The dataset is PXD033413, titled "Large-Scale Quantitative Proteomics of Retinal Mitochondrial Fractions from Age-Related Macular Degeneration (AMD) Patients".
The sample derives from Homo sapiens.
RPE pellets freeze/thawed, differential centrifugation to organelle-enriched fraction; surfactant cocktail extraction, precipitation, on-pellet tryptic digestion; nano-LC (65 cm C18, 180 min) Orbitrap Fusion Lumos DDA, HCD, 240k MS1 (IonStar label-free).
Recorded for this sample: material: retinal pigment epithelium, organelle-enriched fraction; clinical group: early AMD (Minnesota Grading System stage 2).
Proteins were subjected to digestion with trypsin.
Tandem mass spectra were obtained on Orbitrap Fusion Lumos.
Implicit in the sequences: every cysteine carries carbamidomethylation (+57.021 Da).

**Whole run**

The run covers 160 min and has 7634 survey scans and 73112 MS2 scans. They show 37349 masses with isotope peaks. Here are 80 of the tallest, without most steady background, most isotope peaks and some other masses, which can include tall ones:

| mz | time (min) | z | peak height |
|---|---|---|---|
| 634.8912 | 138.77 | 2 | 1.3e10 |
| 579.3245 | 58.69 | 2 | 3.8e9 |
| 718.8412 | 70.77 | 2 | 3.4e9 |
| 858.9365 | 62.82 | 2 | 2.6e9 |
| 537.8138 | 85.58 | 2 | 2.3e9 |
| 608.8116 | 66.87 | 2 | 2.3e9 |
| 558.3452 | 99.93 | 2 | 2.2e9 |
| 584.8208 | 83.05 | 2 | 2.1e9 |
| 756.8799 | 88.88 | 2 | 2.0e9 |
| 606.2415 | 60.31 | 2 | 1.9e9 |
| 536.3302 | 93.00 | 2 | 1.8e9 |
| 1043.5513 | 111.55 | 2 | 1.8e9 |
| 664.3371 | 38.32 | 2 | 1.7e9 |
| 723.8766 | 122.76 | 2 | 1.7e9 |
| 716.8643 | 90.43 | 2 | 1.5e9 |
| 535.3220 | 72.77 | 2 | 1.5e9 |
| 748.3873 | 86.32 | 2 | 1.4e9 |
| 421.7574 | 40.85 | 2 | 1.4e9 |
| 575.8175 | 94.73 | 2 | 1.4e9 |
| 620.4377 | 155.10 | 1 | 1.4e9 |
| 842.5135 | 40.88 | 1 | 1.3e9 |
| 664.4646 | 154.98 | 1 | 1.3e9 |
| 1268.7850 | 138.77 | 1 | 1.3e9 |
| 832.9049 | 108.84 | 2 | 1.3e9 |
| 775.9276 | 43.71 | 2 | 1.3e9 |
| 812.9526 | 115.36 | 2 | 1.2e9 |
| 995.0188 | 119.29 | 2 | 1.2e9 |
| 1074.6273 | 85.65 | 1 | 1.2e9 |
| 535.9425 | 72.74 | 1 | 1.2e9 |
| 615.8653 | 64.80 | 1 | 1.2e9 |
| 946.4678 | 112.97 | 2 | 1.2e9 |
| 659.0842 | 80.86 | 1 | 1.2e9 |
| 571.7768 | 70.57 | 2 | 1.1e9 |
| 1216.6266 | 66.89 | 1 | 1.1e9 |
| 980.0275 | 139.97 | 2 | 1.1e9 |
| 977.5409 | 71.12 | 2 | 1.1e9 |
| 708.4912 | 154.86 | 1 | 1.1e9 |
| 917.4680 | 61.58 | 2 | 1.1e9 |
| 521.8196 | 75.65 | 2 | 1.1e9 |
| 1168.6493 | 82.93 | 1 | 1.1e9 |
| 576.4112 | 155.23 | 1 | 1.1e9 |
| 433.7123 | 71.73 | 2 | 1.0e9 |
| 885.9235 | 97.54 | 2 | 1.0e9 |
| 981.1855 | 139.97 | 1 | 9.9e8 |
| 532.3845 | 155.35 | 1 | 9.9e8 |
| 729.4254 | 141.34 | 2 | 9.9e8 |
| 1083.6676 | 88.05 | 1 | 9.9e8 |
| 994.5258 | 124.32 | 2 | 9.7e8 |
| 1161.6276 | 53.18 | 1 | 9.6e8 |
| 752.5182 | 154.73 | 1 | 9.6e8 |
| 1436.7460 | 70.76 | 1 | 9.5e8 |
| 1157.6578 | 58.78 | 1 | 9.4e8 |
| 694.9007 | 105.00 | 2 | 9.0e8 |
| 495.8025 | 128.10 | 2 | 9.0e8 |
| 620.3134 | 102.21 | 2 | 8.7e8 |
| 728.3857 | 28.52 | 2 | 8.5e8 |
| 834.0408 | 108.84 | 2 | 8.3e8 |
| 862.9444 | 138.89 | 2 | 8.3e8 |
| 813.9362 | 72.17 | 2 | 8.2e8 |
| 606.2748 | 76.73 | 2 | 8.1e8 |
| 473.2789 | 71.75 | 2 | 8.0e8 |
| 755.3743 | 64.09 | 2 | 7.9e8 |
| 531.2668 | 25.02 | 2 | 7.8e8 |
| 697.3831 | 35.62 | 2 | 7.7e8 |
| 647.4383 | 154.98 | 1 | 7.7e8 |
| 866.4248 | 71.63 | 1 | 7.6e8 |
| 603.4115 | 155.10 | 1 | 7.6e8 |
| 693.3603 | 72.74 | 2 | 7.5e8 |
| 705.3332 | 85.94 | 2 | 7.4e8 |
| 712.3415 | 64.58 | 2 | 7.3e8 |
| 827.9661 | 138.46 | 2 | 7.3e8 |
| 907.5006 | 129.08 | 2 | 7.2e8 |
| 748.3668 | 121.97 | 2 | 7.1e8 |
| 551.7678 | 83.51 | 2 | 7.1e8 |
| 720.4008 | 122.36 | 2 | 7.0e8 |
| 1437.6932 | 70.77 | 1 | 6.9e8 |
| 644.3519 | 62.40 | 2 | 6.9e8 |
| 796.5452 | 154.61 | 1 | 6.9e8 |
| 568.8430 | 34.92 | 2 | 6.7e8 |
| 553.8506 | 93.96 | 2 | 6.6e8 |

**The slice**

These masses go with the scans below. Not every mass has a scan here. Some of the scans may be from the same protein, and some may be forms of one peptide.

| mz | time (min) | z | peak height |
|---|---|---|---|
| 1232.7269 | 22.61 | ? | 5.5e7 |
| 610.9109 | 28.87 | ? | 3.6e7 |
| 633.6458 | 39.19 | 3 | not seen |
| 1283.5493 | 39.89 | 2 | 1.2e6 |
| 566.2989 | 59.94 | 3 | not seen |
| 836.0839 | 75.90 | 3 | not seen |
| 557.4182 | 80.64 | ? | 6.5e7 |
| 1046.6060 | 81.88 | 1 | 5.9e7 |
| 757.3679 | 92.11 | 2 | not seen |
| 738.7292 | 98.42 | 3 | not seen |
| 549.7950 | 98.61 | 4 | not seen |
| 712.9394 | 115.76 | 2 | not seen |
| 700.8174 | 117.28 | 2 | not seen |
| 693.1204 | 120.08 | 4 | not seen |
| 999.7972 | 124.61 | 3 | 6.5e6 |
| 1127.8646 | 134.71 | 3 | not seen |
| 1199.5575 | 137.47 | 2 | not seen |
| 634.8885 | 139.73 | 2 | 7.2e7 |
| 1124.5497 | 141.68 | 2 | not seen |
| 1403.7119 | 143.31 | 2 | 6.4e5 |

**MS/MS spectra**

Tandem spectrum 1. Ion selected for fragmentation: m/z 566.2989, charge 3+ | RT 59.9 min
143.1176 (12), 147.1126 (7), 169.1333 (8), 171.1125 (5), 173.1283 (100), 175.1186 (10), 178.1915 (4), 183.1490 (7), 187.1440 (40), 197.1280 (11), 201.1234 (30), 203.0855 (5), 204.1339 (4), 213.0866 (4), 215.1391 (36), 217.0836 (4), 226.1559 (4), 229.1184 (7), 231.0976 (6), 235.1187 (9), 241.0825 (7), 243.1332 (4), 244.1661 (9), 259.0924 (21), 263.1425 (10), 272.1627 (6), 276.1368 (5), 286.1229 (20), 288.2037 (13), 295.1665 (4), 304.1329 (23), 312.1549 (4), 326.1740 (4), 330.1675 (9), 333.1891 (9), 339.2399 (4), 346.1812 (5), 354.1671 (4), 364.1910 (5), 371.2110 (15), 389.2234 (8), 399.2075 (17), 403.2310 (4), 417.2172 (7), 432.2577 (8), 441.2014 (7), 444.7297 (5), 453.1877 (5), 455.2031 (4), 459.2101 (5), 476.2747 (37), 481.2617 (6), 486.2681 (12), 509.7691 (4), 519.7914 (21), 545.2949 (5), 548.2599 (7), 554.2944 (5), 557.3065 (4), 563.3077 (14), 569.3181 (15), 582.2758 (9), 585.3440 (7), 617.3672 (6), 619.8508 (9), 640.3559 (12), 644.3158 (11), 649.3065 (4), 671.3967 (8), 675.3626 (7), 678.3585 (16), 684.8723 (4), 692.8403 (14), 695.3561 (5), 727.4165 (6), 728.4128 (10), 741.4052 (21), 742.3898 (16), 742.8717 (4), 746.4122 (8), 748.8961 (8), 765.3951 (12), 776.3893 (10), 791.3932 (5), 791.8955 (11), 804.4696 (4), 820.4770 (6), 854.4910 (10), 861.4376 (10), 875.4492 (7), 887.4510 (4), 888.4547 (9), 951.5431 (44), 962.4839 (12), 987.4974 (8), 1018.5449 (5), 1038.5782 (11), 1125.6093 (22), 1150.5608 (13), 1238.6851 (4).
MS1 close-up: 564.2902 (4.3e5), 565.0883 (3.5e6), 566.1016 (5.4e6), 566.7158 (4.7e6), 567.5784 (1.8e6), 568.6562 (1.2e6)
Ion assignments: 175.1186 y1 | 333.1891 y3 | 432.2577 y4 | 569.3181 y5 | 640.3559 y6 | 741.4052 y7 | 371.2110 y7^2 | 854.4910 y8 | 951.5431 y9 | 476.2747 y9^2 | 1038.5782 y10 | 519.7914 y10^2 | 1125.6093 y11 | 563.3077 y11^2 | 1238.6851 y12 | 619.8508 y12^2 | 748.8961 y14^2 | 201.1234 b2 | 330.1675 b3 | 459.2101 b4 | 554.2944 y11-H2O^2 | 675.3626 y13-H2O^2 | 312.1549 b3-H2O | 441.2014 b4-H2O | 173.1283 a2 | 187.1440 internal-LT-CO | 197.1280 internal-LT-H2O | 215.1391 internal-LT | 229.1184 internal-VE | 231.0976 internal-EE-CO | 241.0825 internal-EE-H2O | 243.1332 internal-EL | 259.0924 internal-EE
Top hit: TVEELSSPLTAHVTGR
How sure: very strong
Alternative assignments: none close

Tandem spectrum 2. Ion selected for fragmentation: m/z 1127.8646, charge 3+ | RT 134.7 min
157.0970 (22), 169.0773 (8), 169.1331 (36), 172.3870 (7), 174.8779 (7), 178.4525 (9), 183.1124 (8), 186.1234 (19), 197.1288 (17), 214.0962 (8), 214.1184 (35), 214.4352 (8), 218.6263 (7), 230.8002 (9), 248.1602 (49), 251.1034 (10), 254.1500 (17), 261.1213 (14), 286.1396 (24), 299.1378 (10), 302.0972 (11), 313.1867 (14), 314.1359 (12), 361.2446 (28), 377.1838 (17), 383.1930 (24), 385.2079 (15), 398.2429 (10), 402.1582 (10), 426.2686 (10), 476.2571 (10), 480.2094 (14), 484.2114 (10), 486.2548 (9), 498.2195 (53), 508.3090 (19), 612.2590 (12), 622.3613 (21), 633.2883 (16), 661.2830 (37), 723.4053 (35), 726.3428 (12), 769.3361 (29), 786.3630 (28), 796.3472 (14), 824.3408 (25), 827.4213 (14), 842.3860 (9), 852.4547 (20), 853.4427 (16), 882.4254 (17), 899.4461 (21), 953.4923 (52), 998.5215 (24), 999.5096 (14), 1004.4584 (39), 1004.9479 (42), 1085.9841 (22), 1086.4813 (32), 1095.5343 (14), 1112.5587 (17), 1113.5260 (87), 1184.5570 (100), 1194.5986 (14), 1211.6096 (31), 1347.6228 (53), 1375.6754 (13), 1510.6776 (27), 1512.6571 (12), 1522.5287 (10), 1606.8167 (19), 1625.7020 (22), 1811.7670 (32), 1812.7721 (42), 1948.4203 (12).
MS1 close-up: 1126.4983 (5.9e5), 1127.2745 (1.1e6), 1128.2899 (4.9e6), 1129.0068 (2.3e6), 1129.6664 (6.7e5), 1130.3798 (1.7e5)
Ion assignments: 248.1602 y2 | 361.2446 y3 | 508.3090 y4 | 622.3613 y5 | 723.4053 y6 | 852.4547 y7 | 953.4923 y8 | 1113.5260 y9 | 1184.5570 y10 | 1347.6228 y11 | 1510.6776 y12 | 1625.7020 y13 | 1811.7670 y15 | 1004.4584 y17^2 | 1085.9841 y18^2 | 157.0970 b2 | 286.1396 b3 | 385.2079 b4 | 486.2548 b5 | 786.3630 b8 | 899.4461 b9 | 998.5215 b10 | 1112.5587 b11 | 769.3361 b8-NH3 | 882.4254 b9-NH3 | 1095.5343 b11-NH3 | 1194.5986 b12-NH3 | 169.1331 internal-PV-CO | 186.1234 internal-VN-CO | 197.1288 internal-PV | 214.1184 internal-VN | 254.1500 internal-PVG | 261.1213 internal-YP | 302.0972 internal-GED | 313.1867 internal-VNV | 377.1838 internal-NVY | 383.1930 internal-PVGE | 402.1582 internal-TDNA | 426.2686 internal-LVNV | 498.2195 internal-PVGED | 661.2830 internal-PVGEDY | 1086.4813 y18^2 13C | 1812.7721 y15 13C
Top hit: GVEVTDNALVNVYPVGEDYYACTETNFITK
How sure: very strong
Alternative assignments: none close

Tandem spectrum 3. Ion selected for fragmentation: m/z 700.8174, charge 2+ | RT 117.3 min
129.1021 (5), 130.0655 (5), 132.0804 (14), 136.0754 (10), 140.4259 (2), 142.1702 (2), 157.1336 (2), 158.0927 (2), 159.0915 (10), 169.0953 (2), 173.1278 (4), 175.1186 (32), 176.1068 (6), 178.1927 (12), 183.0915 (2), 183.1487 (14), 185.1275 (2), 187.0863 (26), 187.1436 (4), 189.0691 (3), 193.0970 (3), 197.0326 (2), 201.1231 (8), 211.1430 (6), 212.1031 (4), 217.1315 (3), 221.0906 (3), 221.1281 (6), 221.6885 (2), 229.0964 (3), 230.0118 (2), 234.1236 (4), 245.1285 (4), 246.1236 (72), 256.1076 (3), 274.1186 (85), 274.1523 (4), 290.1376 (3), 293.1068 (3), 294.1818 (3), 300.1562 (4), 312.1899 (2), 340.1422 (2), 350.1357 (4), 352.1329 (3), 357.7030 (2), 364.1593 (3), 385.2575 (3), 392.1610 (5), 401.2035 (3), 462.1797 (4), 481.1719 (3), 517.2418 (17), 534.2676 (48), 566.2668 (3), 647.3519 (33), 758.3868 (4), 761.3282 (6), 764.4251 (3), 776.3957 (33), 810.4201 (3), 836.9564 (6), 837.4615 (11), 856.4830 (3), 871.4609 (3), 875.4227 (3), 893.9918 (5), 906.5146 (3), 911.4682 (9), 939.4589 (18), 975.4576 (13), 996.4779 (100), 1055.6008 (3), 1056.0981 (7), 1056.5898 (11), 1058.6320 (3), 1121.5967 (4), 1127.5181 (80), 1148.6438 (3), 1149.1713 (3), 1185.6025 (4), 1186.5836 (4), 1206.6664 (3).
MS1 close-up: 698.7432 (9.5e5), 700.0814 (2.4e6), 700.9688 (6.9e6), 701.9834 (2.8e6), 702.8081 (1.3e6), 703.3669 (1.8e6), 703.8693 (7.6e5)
Ion assignments: 175.1186 y1 | 534.2676 y4 | 647.3519 y5 | 776.3957 y6 | 939.4589 y7 | 996.4779 y8 | 1127.5181 y9 | 274.1186 b2 | 462.1797 b4 | 158.0927 y1-NH3 | 517.2418 y4-NH3 | 758.3868 y6-H2O | 256.1076 b2-H2O | 246.1236 a2 | 183.1487 internal-LP-CO | 189.0691 internal-MG | 193.0970 internal-GY-CO | 211.1430 internal-LP | 217.1315 internal-PF-CO | 221.0906 internal-GY | 245.1285 internal-PF | 350.1357 internal-GYE | 352.1329 internal-MGY | 481.1719 internal-MGYE | 136.0754 Y immonium | 159.0915 W immonium
Top hit: SWMGYELPFDR
How sure: very strong
Alternative assignments: none close

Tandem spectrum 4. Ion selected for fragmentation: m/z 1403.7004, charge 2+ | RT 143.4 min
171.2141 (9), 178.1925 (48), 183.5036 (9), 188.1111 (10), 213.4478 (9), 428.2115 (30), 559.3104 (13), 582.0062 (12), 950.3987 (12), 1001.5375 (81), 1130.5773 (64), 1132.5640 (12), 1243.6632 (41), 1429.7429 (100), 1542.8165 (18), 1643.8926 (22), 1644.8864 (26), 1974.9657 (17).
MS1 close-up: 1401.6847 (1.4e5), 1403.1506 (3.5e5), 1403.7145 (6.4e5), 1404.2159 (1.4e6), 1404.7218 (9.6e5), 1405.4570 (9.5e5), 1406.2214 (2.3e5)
Ion assignments: 1001.5375 y9 | 1130.5773 y10 | 1243.6632 y11 | 1429.7429 y12 | 1542.8165 y13 | 1643.8926 y14 | 1974.9657 y17 | 559.3104 b6 | 428.2115 b5-H2O | 1644.8864 y14 13C
Top hit: TTATAILCSDETIWLEPEVLFSGPR
How sure: strong
Alternative assignments: none close

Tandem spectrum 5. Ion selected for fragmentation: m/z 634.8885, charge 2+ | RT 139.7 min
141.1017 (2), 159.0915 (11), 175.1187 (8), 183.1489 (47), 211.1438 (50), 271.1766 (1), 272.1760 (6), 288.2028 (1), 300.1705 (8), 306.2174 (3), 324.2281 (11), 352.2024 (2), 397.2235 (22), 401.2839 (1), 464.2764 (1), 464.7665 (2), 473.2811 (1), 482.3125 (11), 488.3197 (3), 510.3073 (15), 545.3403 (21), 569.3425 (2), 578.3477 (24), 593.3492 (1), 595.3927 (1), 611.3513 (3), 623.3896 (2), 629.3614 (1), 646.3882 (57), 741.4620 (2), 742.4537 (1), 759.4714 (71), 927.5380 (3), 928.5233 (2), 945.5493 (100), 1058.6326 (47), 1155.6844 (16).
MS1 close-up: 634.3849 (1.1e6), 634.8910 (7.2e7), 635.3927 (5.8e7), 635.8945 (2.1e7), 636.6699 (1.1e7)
Ion assignments: 175.1187 y1 | 288.2028 y2 | 401.2839 y3 | 488.3197 y4 | 545.3403 y5 | 646.3882 y6 | 759.4714 y7 | 945.5493 y8 | 473.2811 y8^2 | 1058.6326 y9 | 1155.6844 y10 | 578.3477 y10^2 | 211.1438 b2 | 324.2281 b3 | 510.3073 b4 | 623.3896 b5 | 271.1766 y2-NH3 | 629.3614 y6-NH3 | 741.4620 y7-H2O | 927.5380 y8-H2O | 928.5233 y8-NH3 | 464.2764 y8-H2O^2 | 464.7665 y8-NH3^2 | 569.3425 y10-H2O^2 | 306.2174 b3-H2O | 183.1489 a2 | 482.3125 a4 | 595.3927 a5 | 272.1760 internal-LW-CO | 300.1705 internal-LW | 397.2235 internal-PLW | 611.3513 internal-PLWLT | 159.0915 W immonium
Top hit: IPLWLTGSLLR
How sure: very strong
Alternative assignments: none close

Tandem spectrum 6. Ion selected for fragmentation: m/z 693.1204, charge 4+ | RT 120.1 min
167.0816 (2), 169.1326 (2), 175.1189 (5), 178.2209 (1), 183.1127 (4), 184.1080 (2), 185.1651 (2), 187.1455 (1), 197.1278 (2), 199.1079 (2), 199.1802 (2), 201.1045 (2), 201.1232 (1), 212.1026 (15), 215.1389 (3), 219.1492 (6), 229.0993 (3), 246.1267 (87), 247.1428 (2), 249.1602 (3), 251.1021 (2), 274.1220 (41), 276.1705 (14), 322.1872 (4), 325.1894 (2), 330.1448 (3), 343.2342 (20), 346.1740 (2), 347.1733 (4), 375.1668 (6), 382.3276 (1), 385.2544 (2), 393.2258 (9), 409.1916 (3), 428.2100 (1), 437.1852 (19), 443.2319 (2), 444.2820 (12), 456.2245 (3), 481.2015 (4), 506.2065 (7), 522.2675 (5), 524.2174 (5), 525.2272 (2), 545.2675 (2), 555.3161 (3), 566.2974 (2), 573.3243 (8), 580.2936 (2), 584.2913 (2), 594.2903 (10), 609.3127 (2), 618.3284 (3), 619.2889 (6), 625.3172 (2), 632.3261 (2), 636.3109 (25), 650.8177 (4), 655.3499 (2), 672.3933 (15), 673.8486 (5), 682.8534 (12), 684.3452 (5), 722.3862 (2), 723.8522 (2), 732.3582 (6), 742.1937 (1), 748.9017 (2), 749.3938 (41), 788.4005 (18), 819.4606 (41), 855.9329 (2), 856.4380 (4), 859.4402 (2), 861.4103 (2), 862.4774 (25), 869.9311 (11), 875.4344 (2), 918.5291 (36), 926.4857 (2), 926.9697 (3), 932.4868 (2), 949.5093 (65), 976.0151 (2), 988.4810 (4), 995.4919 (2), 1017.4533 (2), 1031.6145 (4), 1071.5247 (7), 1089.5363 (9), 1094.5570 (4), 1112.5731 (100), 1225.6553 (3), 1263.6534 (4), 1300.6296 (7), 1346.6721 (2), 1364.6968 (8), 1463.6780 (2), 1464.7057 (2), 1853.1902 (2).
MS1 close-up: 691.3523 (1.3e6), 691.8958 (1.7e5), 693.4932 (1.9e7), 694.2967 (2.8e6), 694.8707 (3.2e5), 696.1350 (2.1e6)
Ion assignments: 343.2342 y3 | 444.2820 y4 | 573.3243 y5 | 672.3933 y6 | 819.4606 y7 | 918.5291 y8 | 1031.6145 y9 | 276.1705 b2 | 722.3862 b6 | 859.4402 b7 | 1263.6534 b11 | 632.3261 b11^2 | 1364.6968 b12 | 682.8534 b12^2 | 788.4005 b14^2 | 869.9311 b15^2 | 580.2936 b15^3 | 976.0151 b17^2 | 555.3161 y5-H2O | 443.2319 b4-NH3 | 673.8486 b12-H2O^2 | 375.1668 internal-PNY
Top hit: FKPSYVHSFGLTPNYIVFVETPVK
How sure: very strong
Alternative assignments: none close
Another precursor seems to contribute: CLYSLINEAFR, charge 2, m/z 693.35; its peaks: 175.1189 y1 | 274.1220 b2 | 322.1872 y2 | 393.2258 y3 | 437.1852 b3 | 522.2675 y4 | 524.2174 b4 | 636.3109 y5 | 749.3938 y6 | 862.4774 y7 | 949.5093 y8 | 1112.5731 y9 | 1225.6553 y10

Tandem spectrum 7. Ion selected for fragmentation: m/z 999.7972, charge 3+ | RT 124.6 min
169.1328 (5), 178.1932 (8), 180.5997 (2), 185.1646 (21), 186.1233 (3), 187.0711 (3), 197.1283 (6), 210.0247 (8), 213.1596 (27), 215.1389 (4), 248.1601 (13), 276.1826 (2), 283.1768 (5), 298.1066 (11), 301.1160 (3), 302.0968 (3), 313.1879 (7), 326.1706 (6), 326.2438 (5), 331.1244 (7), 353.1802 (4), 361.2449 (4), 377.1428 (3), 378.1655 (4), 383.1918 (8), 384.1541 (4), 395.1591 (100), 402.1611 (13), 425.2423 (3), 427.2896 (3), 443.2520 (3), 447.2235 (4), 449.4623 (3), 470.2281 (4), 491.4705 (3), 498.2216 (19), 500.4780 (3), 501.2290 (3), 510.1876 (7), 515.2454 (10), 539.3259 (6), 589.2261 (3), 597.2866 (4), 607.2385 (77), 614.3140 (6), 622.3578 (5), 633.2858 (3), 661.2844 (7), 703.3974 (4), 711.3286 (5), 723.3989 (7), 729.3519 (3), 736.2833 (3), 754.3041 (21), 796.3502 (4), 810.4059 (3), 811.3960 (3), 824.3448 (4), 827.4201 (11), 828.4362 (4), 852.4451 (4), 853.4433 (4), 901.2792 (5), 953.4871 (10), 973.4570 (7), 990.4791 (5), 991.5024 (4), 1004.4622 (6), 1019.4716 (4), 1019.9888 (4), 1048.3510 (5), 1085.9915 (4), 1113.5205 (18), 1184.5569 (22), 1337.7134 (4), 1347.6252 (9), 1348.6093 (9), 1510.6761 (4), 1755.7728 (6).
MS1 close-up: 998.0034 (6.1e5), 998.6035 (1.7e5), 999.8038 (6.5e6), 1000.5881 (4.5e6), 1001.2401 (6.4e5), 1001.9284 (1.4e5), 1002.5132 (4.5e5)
Against scan 2, the neutral mass is about 384.20 Da lighter. Recurring here: scan 2's y7, y8, y9, y10, y11, y12, y17^2 and y18^2. Shifted by that mass: scan 2's b8 to 402.1611 (b4 here), b9 to 515.2454 (b5 here), b10 to 614.3140 (b6 here).
Ion assignments: 248.1601 y2 | 361.2449 y3 | 622.3578 y5 | 723.3989 y6 | 852.4451 y7 | 953.4871 y8 | 1113.5205 y9 | 1184.5569 y10 | 1347.6252 y11 | 1510.6761 y12 | 1004.4622 y17^2 | 1085.9915 y18^2 | 331.1244 b3 | 402.1611 b4 | 515.2454 b5 | 614.3140 b6 | 827.4201 b8 | 990.4791 b9 | 384.1541 b4-H2O | 498.2216 b5-NH3 | 597.2866 b6-NH3 | 711.3286 b7-NH3 | 810.4059 b8-NH3 | 973.4570 b9-NH3 | 301.1160 internal-DNA | 302.0968 internal-GED | 313.1879 internal-VNV | 383.1918 internal-PVGE | 661.2844 internal-PVGEDY
Top hit: TDNALVNVYPVGEDYYACTETNFITK
How sure: very strong
Alternative assignments: none close

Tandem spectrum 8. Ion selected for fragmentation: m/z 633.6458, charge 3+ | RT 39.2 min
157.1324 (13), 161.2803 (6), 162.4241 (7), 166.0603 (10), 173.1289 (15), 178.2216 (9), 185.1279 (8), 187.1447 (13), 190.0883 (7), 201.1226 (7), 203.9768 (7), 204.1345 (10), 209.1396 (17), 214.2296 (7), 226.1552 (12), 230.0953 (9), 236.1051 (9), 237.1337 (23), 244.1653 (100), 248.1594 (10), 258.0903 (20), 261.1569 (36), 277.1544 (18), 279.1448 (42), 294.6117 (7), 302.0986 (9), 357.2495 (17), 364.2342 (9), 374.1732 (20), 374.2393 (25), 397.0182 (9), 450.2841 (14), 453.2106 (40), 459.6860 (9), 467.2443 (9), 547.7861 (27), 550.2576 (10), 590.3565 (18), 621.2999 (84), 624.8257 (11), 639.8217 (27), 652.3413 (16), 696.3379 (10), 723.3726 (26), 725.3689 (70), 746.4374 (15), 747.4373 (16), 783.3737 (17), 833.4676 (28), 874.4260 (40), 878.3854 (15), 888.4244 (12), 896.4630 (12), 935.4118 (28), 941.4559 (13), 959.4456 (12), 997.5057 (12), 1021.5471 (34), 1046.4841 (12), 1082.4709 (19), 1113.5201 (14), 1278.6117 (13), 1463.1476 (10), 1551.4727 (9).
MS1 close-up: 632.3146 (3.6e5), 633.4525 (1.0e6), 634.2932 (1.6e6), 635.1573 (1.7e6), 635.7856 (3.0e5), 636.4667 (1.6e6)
Ion assignments: 248.1594 y2 | 590.3565 y6 | 746.4374 y8 | 833.4676 y9 | 1021.5471 y11 | 1278.6117 y13 | 639.8217 y13^2 | 237.1337 b2 | 453.2106 b4 | 550.2576 b5 | 621.2999 b6 | 878.3854 b8 | 201.1226 y4-NH3^2 | 209.1396 a2
Top hit: HVTDPAPCSTSGVTAGLTK
How sure: very strong
Alternative assignments: none close

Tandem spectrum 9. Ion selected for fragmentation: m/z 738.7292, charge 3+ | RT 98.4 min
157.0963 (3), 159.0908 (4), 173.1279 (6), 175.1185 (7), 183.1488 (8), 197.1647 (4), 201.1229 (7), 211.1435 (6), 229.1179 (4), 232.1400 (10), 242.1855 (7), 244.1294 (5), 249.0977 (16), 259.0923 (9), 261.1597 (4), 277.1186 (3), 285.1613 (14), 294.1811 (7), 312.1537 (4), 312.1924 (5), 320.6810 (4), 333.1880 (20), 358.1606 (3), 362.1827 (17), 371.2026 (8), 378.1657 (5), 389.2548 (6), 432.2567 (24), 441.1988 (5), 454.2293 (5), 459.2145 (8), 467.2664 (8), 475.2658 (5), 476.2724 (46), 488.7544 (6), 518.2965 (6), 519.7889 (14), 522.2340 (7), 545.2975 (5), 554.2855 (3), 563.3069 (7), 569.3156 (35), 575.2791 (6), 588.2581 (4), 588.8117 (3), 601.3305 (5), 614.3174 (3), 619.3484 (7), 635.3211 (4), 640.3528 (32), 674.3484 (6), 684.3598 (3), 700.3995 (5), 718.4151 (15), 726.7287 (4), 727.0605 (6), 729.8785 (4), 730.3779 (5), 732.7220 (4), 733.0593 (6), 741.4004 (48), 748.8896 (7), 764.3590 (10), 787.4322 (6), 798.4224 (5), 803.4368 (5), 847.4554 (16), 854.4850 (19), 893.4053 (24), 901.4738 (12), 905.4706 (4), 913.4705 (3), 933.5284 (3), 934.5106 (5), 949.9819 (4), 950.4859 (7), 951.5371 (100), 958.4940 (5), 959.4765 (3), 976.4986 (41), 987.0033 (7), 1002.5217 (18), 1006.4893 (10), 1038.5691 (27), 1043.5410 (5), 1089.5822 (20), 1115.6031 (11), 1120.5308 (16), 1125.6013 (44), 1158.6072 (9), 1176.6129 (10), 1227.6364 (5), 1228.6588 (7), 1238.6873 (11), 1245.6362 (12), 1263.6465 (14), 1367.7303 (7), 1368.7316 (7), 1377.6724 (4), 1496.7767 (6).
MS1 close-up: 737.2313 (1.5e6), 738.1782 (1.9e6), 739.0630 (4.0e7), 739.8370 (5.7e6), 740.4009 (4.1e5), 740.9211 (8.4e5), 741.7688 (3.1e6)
Compared with scan 1, the neutral mass is about 517.29 Da heavier. Recurring here: that scan's y9, y9^2, y10, y10^2, y11, y11^2, y12 and y14^2. Moved by the same mass: that scan's b2 to 718.4151 (b6 here), b3 to 847.4554 (b7 here), b4 to 976.4986 (b8 here).
Ion assignments: 175.1185 y1 | 232.1400 y2 | 333.1880 y3 | 432.2567 y4 | 569.3156 y5 | 285.1613 y5^2 | 640.3528 y6 | 320.6810 y6^2 | 741.4004 y7 | 371.2026 y7^2 | 854.4850 y8 | 951.5371 y9 | 476.2724 y9^2 | 1038.5691 y10 | 519.7889 y10^2 | 1125.6013 y11 | 563.3069 y11^2 | 1238.6873 y12 | 1367.7303 y13 | 1496.7767 y14 | 748.8896 y14^2 | 798.4224 y15^2 | 913.4705 y17^2 | 987.0033 y18^2 | 1043.5410 y19^2 | 242.1855 b2 | 389.2548 b3 | 518.2965 b4 | 619.3484 b5 | 718.4151 b6 | 847.4554 b7 | 976.4986 b8 | 488.7544 b8^2 | 1089.5822 b9 | 545.2975 b9^2 | 1176.6129 b10 | 588.8117 b10^2 | 1263.6465 b11 | 933.5284 y9-H2O | 934.5106 y9-NH3 | 467.2664 y9-H2O^2 | 601.3305 b5-H2O | 700.3995 b6-H2O | 958.4940 b8-H2O | 959.4765 b8-NH3 | 1158.6072 b10-H2O | 1245.6362 b11-H2O | 732.7220 p-H2O^3 | 733.0593 p-NH3^3 | 173.1279 internal-TV-CO | 183.1488 internal-PL-CO | 201.1229 internal-TV | 211.1435 internal-PL | 229.1179 internal-VE | 259.0923 internal-EE | 261.1597 internal-LF | 277.1186 internal-FE | 294.1811 internal-PLT-H2O | 312.1924 internal-PLT | 358.1606 internal-VEE | 378.1657 internal-FET | 1368.7316 y13 13C
Top hit: KLFETVEELSSPLTAHVTGR
How sure: very strong
Alternative assignments: none close

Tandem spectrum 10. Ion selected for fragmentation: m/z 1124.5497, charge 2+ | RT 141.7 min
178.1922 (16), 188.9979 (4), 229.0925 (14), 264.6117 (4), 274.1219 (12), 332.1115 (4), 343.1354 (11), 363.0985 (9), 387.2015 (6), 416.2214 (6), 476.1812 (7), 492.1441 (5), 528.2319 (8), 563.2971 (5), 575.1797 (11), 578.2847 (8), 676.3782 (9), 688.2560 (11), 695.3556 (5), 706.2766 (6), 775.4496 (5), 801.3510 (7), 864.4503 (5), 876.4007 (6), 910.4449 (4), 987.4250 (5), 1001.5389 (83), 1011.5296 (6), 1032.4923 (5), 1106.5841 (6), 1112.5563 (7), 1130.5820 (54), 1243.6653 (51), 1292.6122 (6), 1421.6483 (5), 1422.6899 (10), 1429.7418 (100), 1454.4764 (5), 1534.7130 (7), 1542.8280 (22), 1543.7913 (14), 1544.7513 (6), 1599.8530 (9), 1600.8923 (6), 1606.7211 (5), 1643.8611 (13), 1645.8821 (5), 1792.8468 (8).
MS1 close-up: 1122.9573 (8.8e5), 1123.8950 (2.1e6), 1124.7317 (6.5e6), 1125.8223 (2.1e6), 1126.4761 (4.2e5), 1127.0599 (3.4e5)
Relative to scan 4, the neutral mass is about 558.30 Da lighter. Recurring here: that scan's y9, y10, y11, y12, y13 and y14.
Ion assignments: 416.2214 y4 | 563.2971 y5 | 676.3782 y6 | 775.4496 y7 | 1001.5389 y9 | 1130.5820 y10 | 1243.6653 y11 | 1429.7418 y12 | 1542.8280 y13 | 1643.8611 y14 | 274.1219 b2 | 476.1812 b4 | 706.2766 b6 | 1112.5563 y10-H2O | 688.2560 b6-H2O | 801.3510 b7-H2O | 987.4250 b8-H2O | 363.0985 internal-CSD
Top hit: LCSDETIWLEPEVLFSGPR
How sure: very strong
Alternative assignments: none close

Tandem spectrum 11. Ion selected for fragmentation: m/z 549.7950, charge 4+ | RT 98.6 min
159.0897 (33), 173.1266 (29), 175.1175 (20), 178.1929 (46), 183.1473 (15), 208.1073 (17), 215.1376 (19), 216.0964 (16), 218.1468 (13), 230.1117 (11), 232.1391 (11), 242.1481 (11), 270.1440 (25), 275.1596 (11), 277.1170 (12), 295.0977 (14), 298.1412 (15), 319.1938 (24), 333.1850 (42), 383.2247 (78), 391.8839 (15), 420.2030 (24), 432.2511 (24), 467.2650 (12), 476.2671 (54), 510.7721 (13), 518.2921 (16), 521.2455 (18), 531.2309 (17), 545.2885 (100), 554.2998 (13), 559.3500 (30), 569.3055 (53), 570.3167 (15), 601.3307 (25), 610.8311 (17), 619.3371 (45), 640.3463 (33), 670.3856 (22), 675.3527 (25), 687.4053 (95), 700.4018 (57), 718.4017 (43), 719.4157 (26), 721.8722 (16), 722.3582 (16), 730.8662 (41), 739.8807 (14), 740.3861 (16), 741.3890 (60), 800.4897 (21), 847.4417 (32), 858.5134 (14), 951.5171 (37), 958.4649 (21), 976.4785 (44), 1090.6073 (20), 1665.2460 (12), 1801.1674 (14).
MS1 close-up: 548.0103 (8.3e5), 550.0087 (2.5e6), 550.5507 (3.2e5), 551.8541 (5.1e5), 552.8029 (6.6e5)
Relative to scan 9, this peptide measures about 18.01 Da lighter. The peaks in common include that scan's y2, y3, y4, y5, y6, y7, y9 and y9^2. Moved by the same mass, divided by the ion's charge: that scan's y10^2 to 510.7721, y11^2 to 554.2998, y14^2 to 739.8807.
Ion assignments: 175.1175 y1 | 232.1391 y2 | 333.1850 y3 | 432.2511 y4 | 569.3055 y5 | 640.3463 y6 | 741.3890 y7 | 951.5171 y9 | 476.2671 y9^2 | 510.7721 y10^2 | 554.2998 y11^2 | 610.8311 y12^2 | 675.3527 y13^2 | 739.8807 y14^2 | 518.2921 b4 | 619.3371 b5 | 718.4017 b6 | 847.4417 b7 | 976.4785 b8 | 545.2885 b9^2 | 467.2650 y9-H2O^2 | 730.8662 y14-H2O^2 | 601.3307 b5-H2O | 700.4018 b6-H2O | 958.4649 b8-H2O | 215.1376 internal-LT | 270.1440 internal-LSS(-h2o) | 277.1170 internal-FE | 383.2247 internal-PLTA | 740.3861 y14^2 13C
Top hit: KLFETVEELSS(-h2o)PLTAHVTGR
How sure: moderate
Alternative assignments: KLFETVEELS(-h2o)SPLTAHVTGR - very weak

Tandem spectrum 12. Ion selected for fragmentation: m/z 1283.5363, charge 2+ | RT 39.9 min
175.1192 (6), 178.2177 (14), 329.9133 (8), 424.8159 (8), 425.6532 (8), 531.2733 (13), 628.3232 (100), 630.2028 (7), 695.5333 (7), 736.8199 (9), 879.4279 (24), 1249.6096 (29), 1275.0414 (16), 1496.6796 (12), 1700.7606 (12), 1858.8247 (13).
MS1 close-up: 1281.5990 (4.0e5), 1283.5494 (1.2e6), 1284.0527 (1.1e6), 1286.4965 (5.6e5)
Ion assignments: 175.1192 y1 | 531.2733 y4 | 628.3232 y5 | 879.4279 y8 | 1249.6096 y12 | 1496.6796 y14 | 1700.7606 y16 | 1858.8247 y18 | 1275.0414 p-NH3^2
Top hit: CTCSAQGTGFSCPSSVGGHPPQMR
How sure: strong
Alternative assignments: none close

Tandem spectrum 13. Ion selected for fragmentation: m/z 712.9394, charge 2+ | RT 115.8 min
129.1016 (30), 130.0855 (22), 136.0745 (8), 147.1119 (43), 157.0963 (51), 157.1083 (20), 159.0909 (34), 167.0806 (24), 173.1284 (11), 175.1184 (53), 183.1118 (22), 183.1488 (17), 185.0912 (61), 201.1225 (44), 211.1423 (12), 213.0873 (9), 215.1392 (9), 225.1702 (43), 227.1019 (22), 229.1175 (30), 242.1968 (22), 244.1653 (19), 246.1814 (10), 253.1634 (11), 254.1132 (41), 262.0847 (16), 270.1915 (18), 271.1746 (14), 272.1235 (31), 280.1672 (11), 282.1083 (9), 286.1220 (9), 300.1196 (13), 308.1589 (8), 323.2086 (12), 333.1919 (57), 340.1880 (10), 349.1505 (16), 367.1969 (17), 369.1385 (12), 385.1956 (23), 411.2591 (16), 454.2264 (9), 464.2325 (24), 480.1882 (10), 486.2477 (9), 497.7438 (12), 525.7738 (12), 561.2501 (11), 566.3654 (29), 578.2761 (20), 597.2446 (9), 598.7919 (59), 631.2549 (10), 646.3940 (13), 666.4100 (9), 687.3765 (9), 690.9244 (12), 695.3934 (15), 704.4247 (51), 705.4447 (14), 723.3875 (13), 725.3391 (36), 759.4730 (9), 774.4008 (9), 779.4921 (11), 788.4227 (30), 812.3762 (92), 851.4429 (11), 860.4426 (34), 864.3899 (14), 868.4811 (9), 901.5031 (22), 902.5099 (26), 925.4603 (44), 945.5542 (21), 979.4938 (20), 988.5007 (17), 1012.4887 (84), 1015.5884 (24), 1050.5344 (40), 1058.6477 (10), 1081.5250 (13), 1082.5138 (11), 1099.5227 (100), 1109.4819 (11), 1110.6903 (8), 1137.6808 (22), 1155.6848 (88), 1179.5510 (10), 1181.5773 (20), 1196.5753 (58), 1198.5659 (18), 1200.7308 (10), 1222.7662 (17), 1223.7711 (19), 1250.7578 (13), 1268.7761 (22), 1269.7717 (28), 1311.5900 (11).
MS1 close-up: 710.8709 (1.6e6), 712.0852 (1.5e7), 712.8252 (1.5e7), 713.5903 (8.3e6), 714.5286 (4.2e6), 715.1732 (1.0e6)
Against scan 5, the neutral mass is about 156.10 Da heavier. Shared peaks include that scan's y1, y6, y7, y8, y9 and y10. Shifted by that mass: that scan's b4 to 666.4100 (b5 here), b5 to 779.4921 (b6 here).
Ion assignments: 175.1184 y1 | 646.3940 y6 | 759.4730 y7 | 945.5542 y8 | 1058.6477 y9 | 1155.6848 y10 | 1268.7761 y11 | 270.1915 b2 | 666.4100 b5 | 779.4921 b6 | 1137.6808 b10 | 1250.7578 b11 | 157.1083 y1-H2O | 271.1746 y2-NH3 | 253.1634 b2-NH3 | 242.1968 a2 | 1222.7662 a11 | 704.4247 p-NH3^2 | 159.0909 W immonium | 1223.7711 a11 13C | 1269.7717 y11 13C
Top hit: RIPLWLTGSLLR
How sure: very strong
Alternative assignments: none close

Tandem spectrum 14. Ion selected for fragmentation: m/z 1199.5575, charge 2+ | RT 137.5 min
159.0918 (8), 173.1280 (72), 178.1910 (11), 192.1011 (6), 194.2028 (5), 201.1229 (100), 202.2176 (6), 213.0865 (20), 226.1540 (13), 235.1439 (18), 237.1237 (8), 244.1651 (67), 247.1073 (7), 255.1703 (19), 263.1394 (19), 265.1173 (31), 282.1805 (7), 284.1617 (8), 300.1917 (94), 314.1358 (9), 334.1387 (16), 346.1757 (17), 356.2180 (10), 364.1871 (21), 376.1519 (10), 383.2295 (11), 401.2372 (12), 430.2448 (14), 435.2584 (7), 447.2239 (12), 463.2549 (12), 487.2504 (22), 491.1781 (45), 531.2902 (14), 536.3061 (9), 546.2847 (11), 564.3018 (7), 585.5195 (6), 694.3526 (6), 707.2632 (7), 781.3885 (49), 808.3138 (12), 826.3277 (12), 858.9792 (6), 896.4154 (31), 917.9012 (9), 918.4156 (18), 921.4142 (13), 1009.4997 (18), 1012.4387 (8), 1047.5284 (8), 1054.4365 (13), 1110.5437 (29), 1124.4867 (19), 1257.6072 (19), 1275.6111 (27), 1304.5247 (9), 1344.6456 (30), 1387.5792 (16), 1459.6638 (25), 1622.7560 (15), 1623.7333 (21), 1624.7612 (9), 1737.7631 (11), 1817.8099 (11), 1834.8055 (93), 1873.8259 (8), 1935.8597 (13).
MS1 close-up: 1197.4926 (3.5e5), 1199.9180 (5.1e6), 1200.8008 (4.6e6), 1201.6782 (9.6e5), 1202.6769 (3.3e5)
Ion assignments: 244.1651 y2 | 430.2448 y3 | 531.2902 y4 | 694.3526 y5 | 781.3885 y6 | 896.4154 y7 | 1009.4997 y8 | 1110.5437 y9 | 1257.6072 y10 | 1344.6456 y11 | 1459.6638 y12 | 1622.7560 y13 | 1737.7631 y14 | 1834.8055 y15 | 917.9012 y15^2 | 1935.8597 y16 | 201.1229 b2 | 300.1917 b3 | 463.2549 b4 | 564.3018 b5 | 226.1540 y2-H2O | 1817.8099 y15-NH3 | 282.1805 b3-H2O | 546.2847 b5-H2O | 173.1280 a2 | 435.2584 a4 | 536.3061 a5 | 213.0865 internal-PD | 235.1439 internal-VY-CO | 237.1237 internal-YT-CO | 247.1073 internal-YT-H2O | 263.1394 internal-VY | 265.1173 internal-YT | 314.1358 internal-TPD | 346.1757 internal-VYT-H2O | 364.1871 internal-VYT | 376.1519 internal-PDY | 491.1781 internal-PDYD | 159.0918 W immonium
Top hit: SLVYTPDYDSFTLDSYTWPK
How sure: very strong
Alternative assignments: none close

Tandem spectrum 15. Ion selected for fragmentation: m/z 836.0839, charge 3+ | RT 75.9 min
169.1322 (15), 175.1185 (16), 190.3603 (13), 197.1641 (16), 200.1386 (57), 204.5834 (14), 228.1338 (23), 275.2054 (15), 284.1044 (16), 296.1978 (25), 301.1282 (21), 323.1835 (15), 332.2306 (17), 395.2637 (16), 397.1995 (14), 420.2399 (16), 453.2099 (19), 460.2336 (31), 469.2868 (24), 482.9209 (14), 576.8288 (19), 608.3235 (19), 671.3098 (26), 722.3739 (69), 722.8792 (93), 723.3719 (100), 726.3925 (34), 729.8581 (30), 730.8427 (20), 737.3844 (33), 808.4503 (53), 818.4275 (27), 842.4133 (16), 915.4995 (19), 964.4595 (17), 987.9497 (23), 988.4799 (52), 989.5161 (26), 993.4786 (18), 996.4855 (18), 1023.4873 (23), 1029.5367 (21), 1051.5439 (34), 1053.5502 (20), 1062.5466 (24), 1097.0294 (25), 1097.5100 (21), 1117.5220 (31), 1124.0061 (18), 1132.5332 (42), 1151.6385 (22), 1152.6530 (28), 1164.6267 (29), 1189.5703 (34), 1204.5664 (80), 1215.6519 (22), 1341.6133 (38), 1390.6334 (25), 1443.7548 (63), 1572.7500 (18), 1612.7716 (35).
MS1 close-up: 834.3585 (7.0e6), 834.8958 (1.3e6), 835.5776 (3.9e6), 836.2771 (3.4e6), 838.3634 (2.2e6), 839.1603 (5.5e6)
Ion assignments: none
Top hit: no peptide assigned

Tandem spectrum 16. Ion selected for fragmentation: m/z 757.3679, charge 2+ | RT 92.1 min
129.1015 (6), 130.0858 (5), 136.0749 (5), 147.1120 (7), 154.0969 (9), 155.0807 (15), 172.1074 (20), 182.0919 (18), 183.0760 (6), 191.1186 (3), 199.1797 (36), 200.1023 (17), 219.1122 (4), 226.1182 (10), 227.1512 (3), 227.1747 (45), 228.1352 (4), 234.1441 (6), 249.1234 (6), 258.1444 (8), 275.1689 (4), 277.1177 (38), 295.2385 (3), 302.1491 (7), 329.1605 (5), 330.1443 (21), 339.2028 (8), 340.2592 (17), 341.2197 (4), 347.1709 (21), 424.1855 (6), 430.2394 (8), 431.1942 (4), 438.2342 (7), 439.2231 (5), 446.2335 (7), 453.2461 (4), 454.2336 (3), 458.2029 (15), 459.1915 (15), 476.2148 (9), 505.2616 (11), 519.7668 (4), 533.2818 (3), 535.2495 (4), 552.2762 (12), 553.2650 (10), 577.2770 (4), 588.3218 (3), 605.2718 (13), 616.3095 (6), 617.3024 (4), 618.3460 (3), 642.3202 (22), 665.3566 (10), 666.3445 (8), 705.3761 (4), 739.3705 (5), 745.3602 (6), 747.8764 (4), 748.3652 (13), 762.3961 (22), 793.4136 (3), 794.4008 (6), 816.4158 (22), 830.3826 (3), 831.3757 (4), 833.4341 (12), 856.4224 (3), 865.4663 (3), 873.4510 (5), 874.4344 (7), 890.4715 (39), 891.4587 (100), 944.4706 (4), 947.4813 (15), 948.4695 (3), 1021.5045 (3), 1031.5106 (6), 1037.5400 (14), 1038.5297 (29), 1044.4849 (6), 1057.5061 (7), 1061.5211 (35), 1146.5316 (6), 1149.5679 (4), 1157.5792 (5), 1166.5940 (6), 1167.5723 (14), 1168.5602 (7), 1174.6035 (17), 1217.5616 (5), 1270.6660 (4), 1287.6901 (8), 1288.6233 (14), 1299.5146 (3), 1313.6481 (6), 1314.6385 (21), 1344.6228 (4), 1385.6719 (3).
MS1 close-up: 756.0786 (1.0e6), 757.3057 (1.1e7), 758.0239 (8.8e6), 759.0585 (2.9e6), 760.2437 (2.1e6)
Ion assignments: 147.1120 y1 | 275.1689 y2 | 438.2342 y3 | 553.2650 y4 | 666.3445 y5 | 794.4008 y6 | 891.4587 y7 | 446.2335 y7^2 | 1038.5297 y8 | 519.7668 y8^2 | 1167.5723 y9 | 1314.6385 y10 | 1385.6719 y11 | 200.1023 b2 | 347.1709 b3 | 476.2148 b4 | 129.1015 y1-H2O | 130.0858 y1-NH3 | 258.1444 y2-NH3 | 535.2495 y4-H2O | 874.4344 y7-NH3 | 1021.5045 y8-NH3 | 1149.5679 y9-H2O | 182.0919 b2-H2O | 183.0760 b2-NH3 | 329.1605 b3-H2O | 330.1443 b3-NH3 | 458.2029 b4-H2O | 459.1915 b4-NH3 | 605.2718 b5-H2O | 830.3826 b7-H2O | 831.3757 b7-NH3 | 172.1074 a2 | 748.3652 p-H2O^2 | 191.1186 internal-AF-CO | 219.1122 internal-AF | 226.1182 internal-PQ | 249.1234 internal-FE-CO | 277.1177 internal-FE | 339.2028 internal-PQI | 424.1855 internal-FEF | 136.0749 Y immonium
Top hit: QAFEFPQIN(deam)YQK
How sure: moderate
Alternative assignments: QAFEFPQ(deam)INYQK - very weak

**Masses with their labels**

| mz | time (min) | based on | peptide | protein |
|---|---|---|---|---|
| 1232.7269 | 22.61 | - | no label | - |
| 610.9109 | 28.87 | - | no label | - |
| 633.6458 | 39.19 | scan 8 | HVTDPAPCSTSGVTAGLTK | RAB3IP |
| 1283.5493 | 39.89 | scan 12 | CTCSAQGTGFSCPSSVGGHPPQMR | ABCA2 |
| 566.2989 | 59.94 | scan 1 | TVEELSSPLTAHVTGR | RPE65 |
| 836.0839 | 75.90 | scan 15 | no label | - |
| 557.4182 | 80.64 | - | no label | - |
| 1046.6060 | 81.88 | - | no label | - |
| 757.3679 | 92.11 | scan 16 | QAFEFPQIN(deam)YQK (site uncertain) | RPE65 |
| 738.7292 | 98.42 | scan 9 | KLFETVEELSSPLTAHVTGR | RPE65 |
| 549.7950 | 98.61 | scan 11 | KLFETVEELSS(-h2o)PLTAHVTGR (site uncertain) | RPE65 |
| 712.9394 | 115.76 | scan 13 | RIPLWLTGSLLR | RPE65 |
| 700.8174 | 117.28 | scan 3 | SWMGYELPFDR | HCCS |
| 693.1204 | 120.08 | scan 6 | FKPSYVHSFGLTPNYIVFVETPVK | RPE65 |
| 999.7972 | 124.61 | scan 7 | TDNALVNVYPVGEDYYACTETNFITK | RPE65 |
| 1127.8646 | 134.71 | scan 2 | GVEVTDNALVNVYPVGEDYYACTETNFITK | RPE65 |
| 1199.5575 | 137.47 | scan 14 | SLVYTPDYDSFTLDSYTWPK | ME3 |
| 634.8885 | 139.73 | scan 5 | IPLWLTGSLLR | RPE65 |
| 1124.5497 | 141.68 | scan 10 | LCSDETIWLEPEVLFSGPR | RPE65 |
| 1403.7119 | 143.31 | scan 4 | TTATAILCSDETIWLEPEVLFSGPR | RPE65 |

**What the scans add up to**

- Scans 1, 2, 4, 5, 6, 7, 9, 10, 11, 13 and 16: 10 peptides of Retinoid isomerohydrolase (RPE65, Q16518). These scans cover residues 14-44, 125-154, 235-258 and 389-425 of its 533 residues.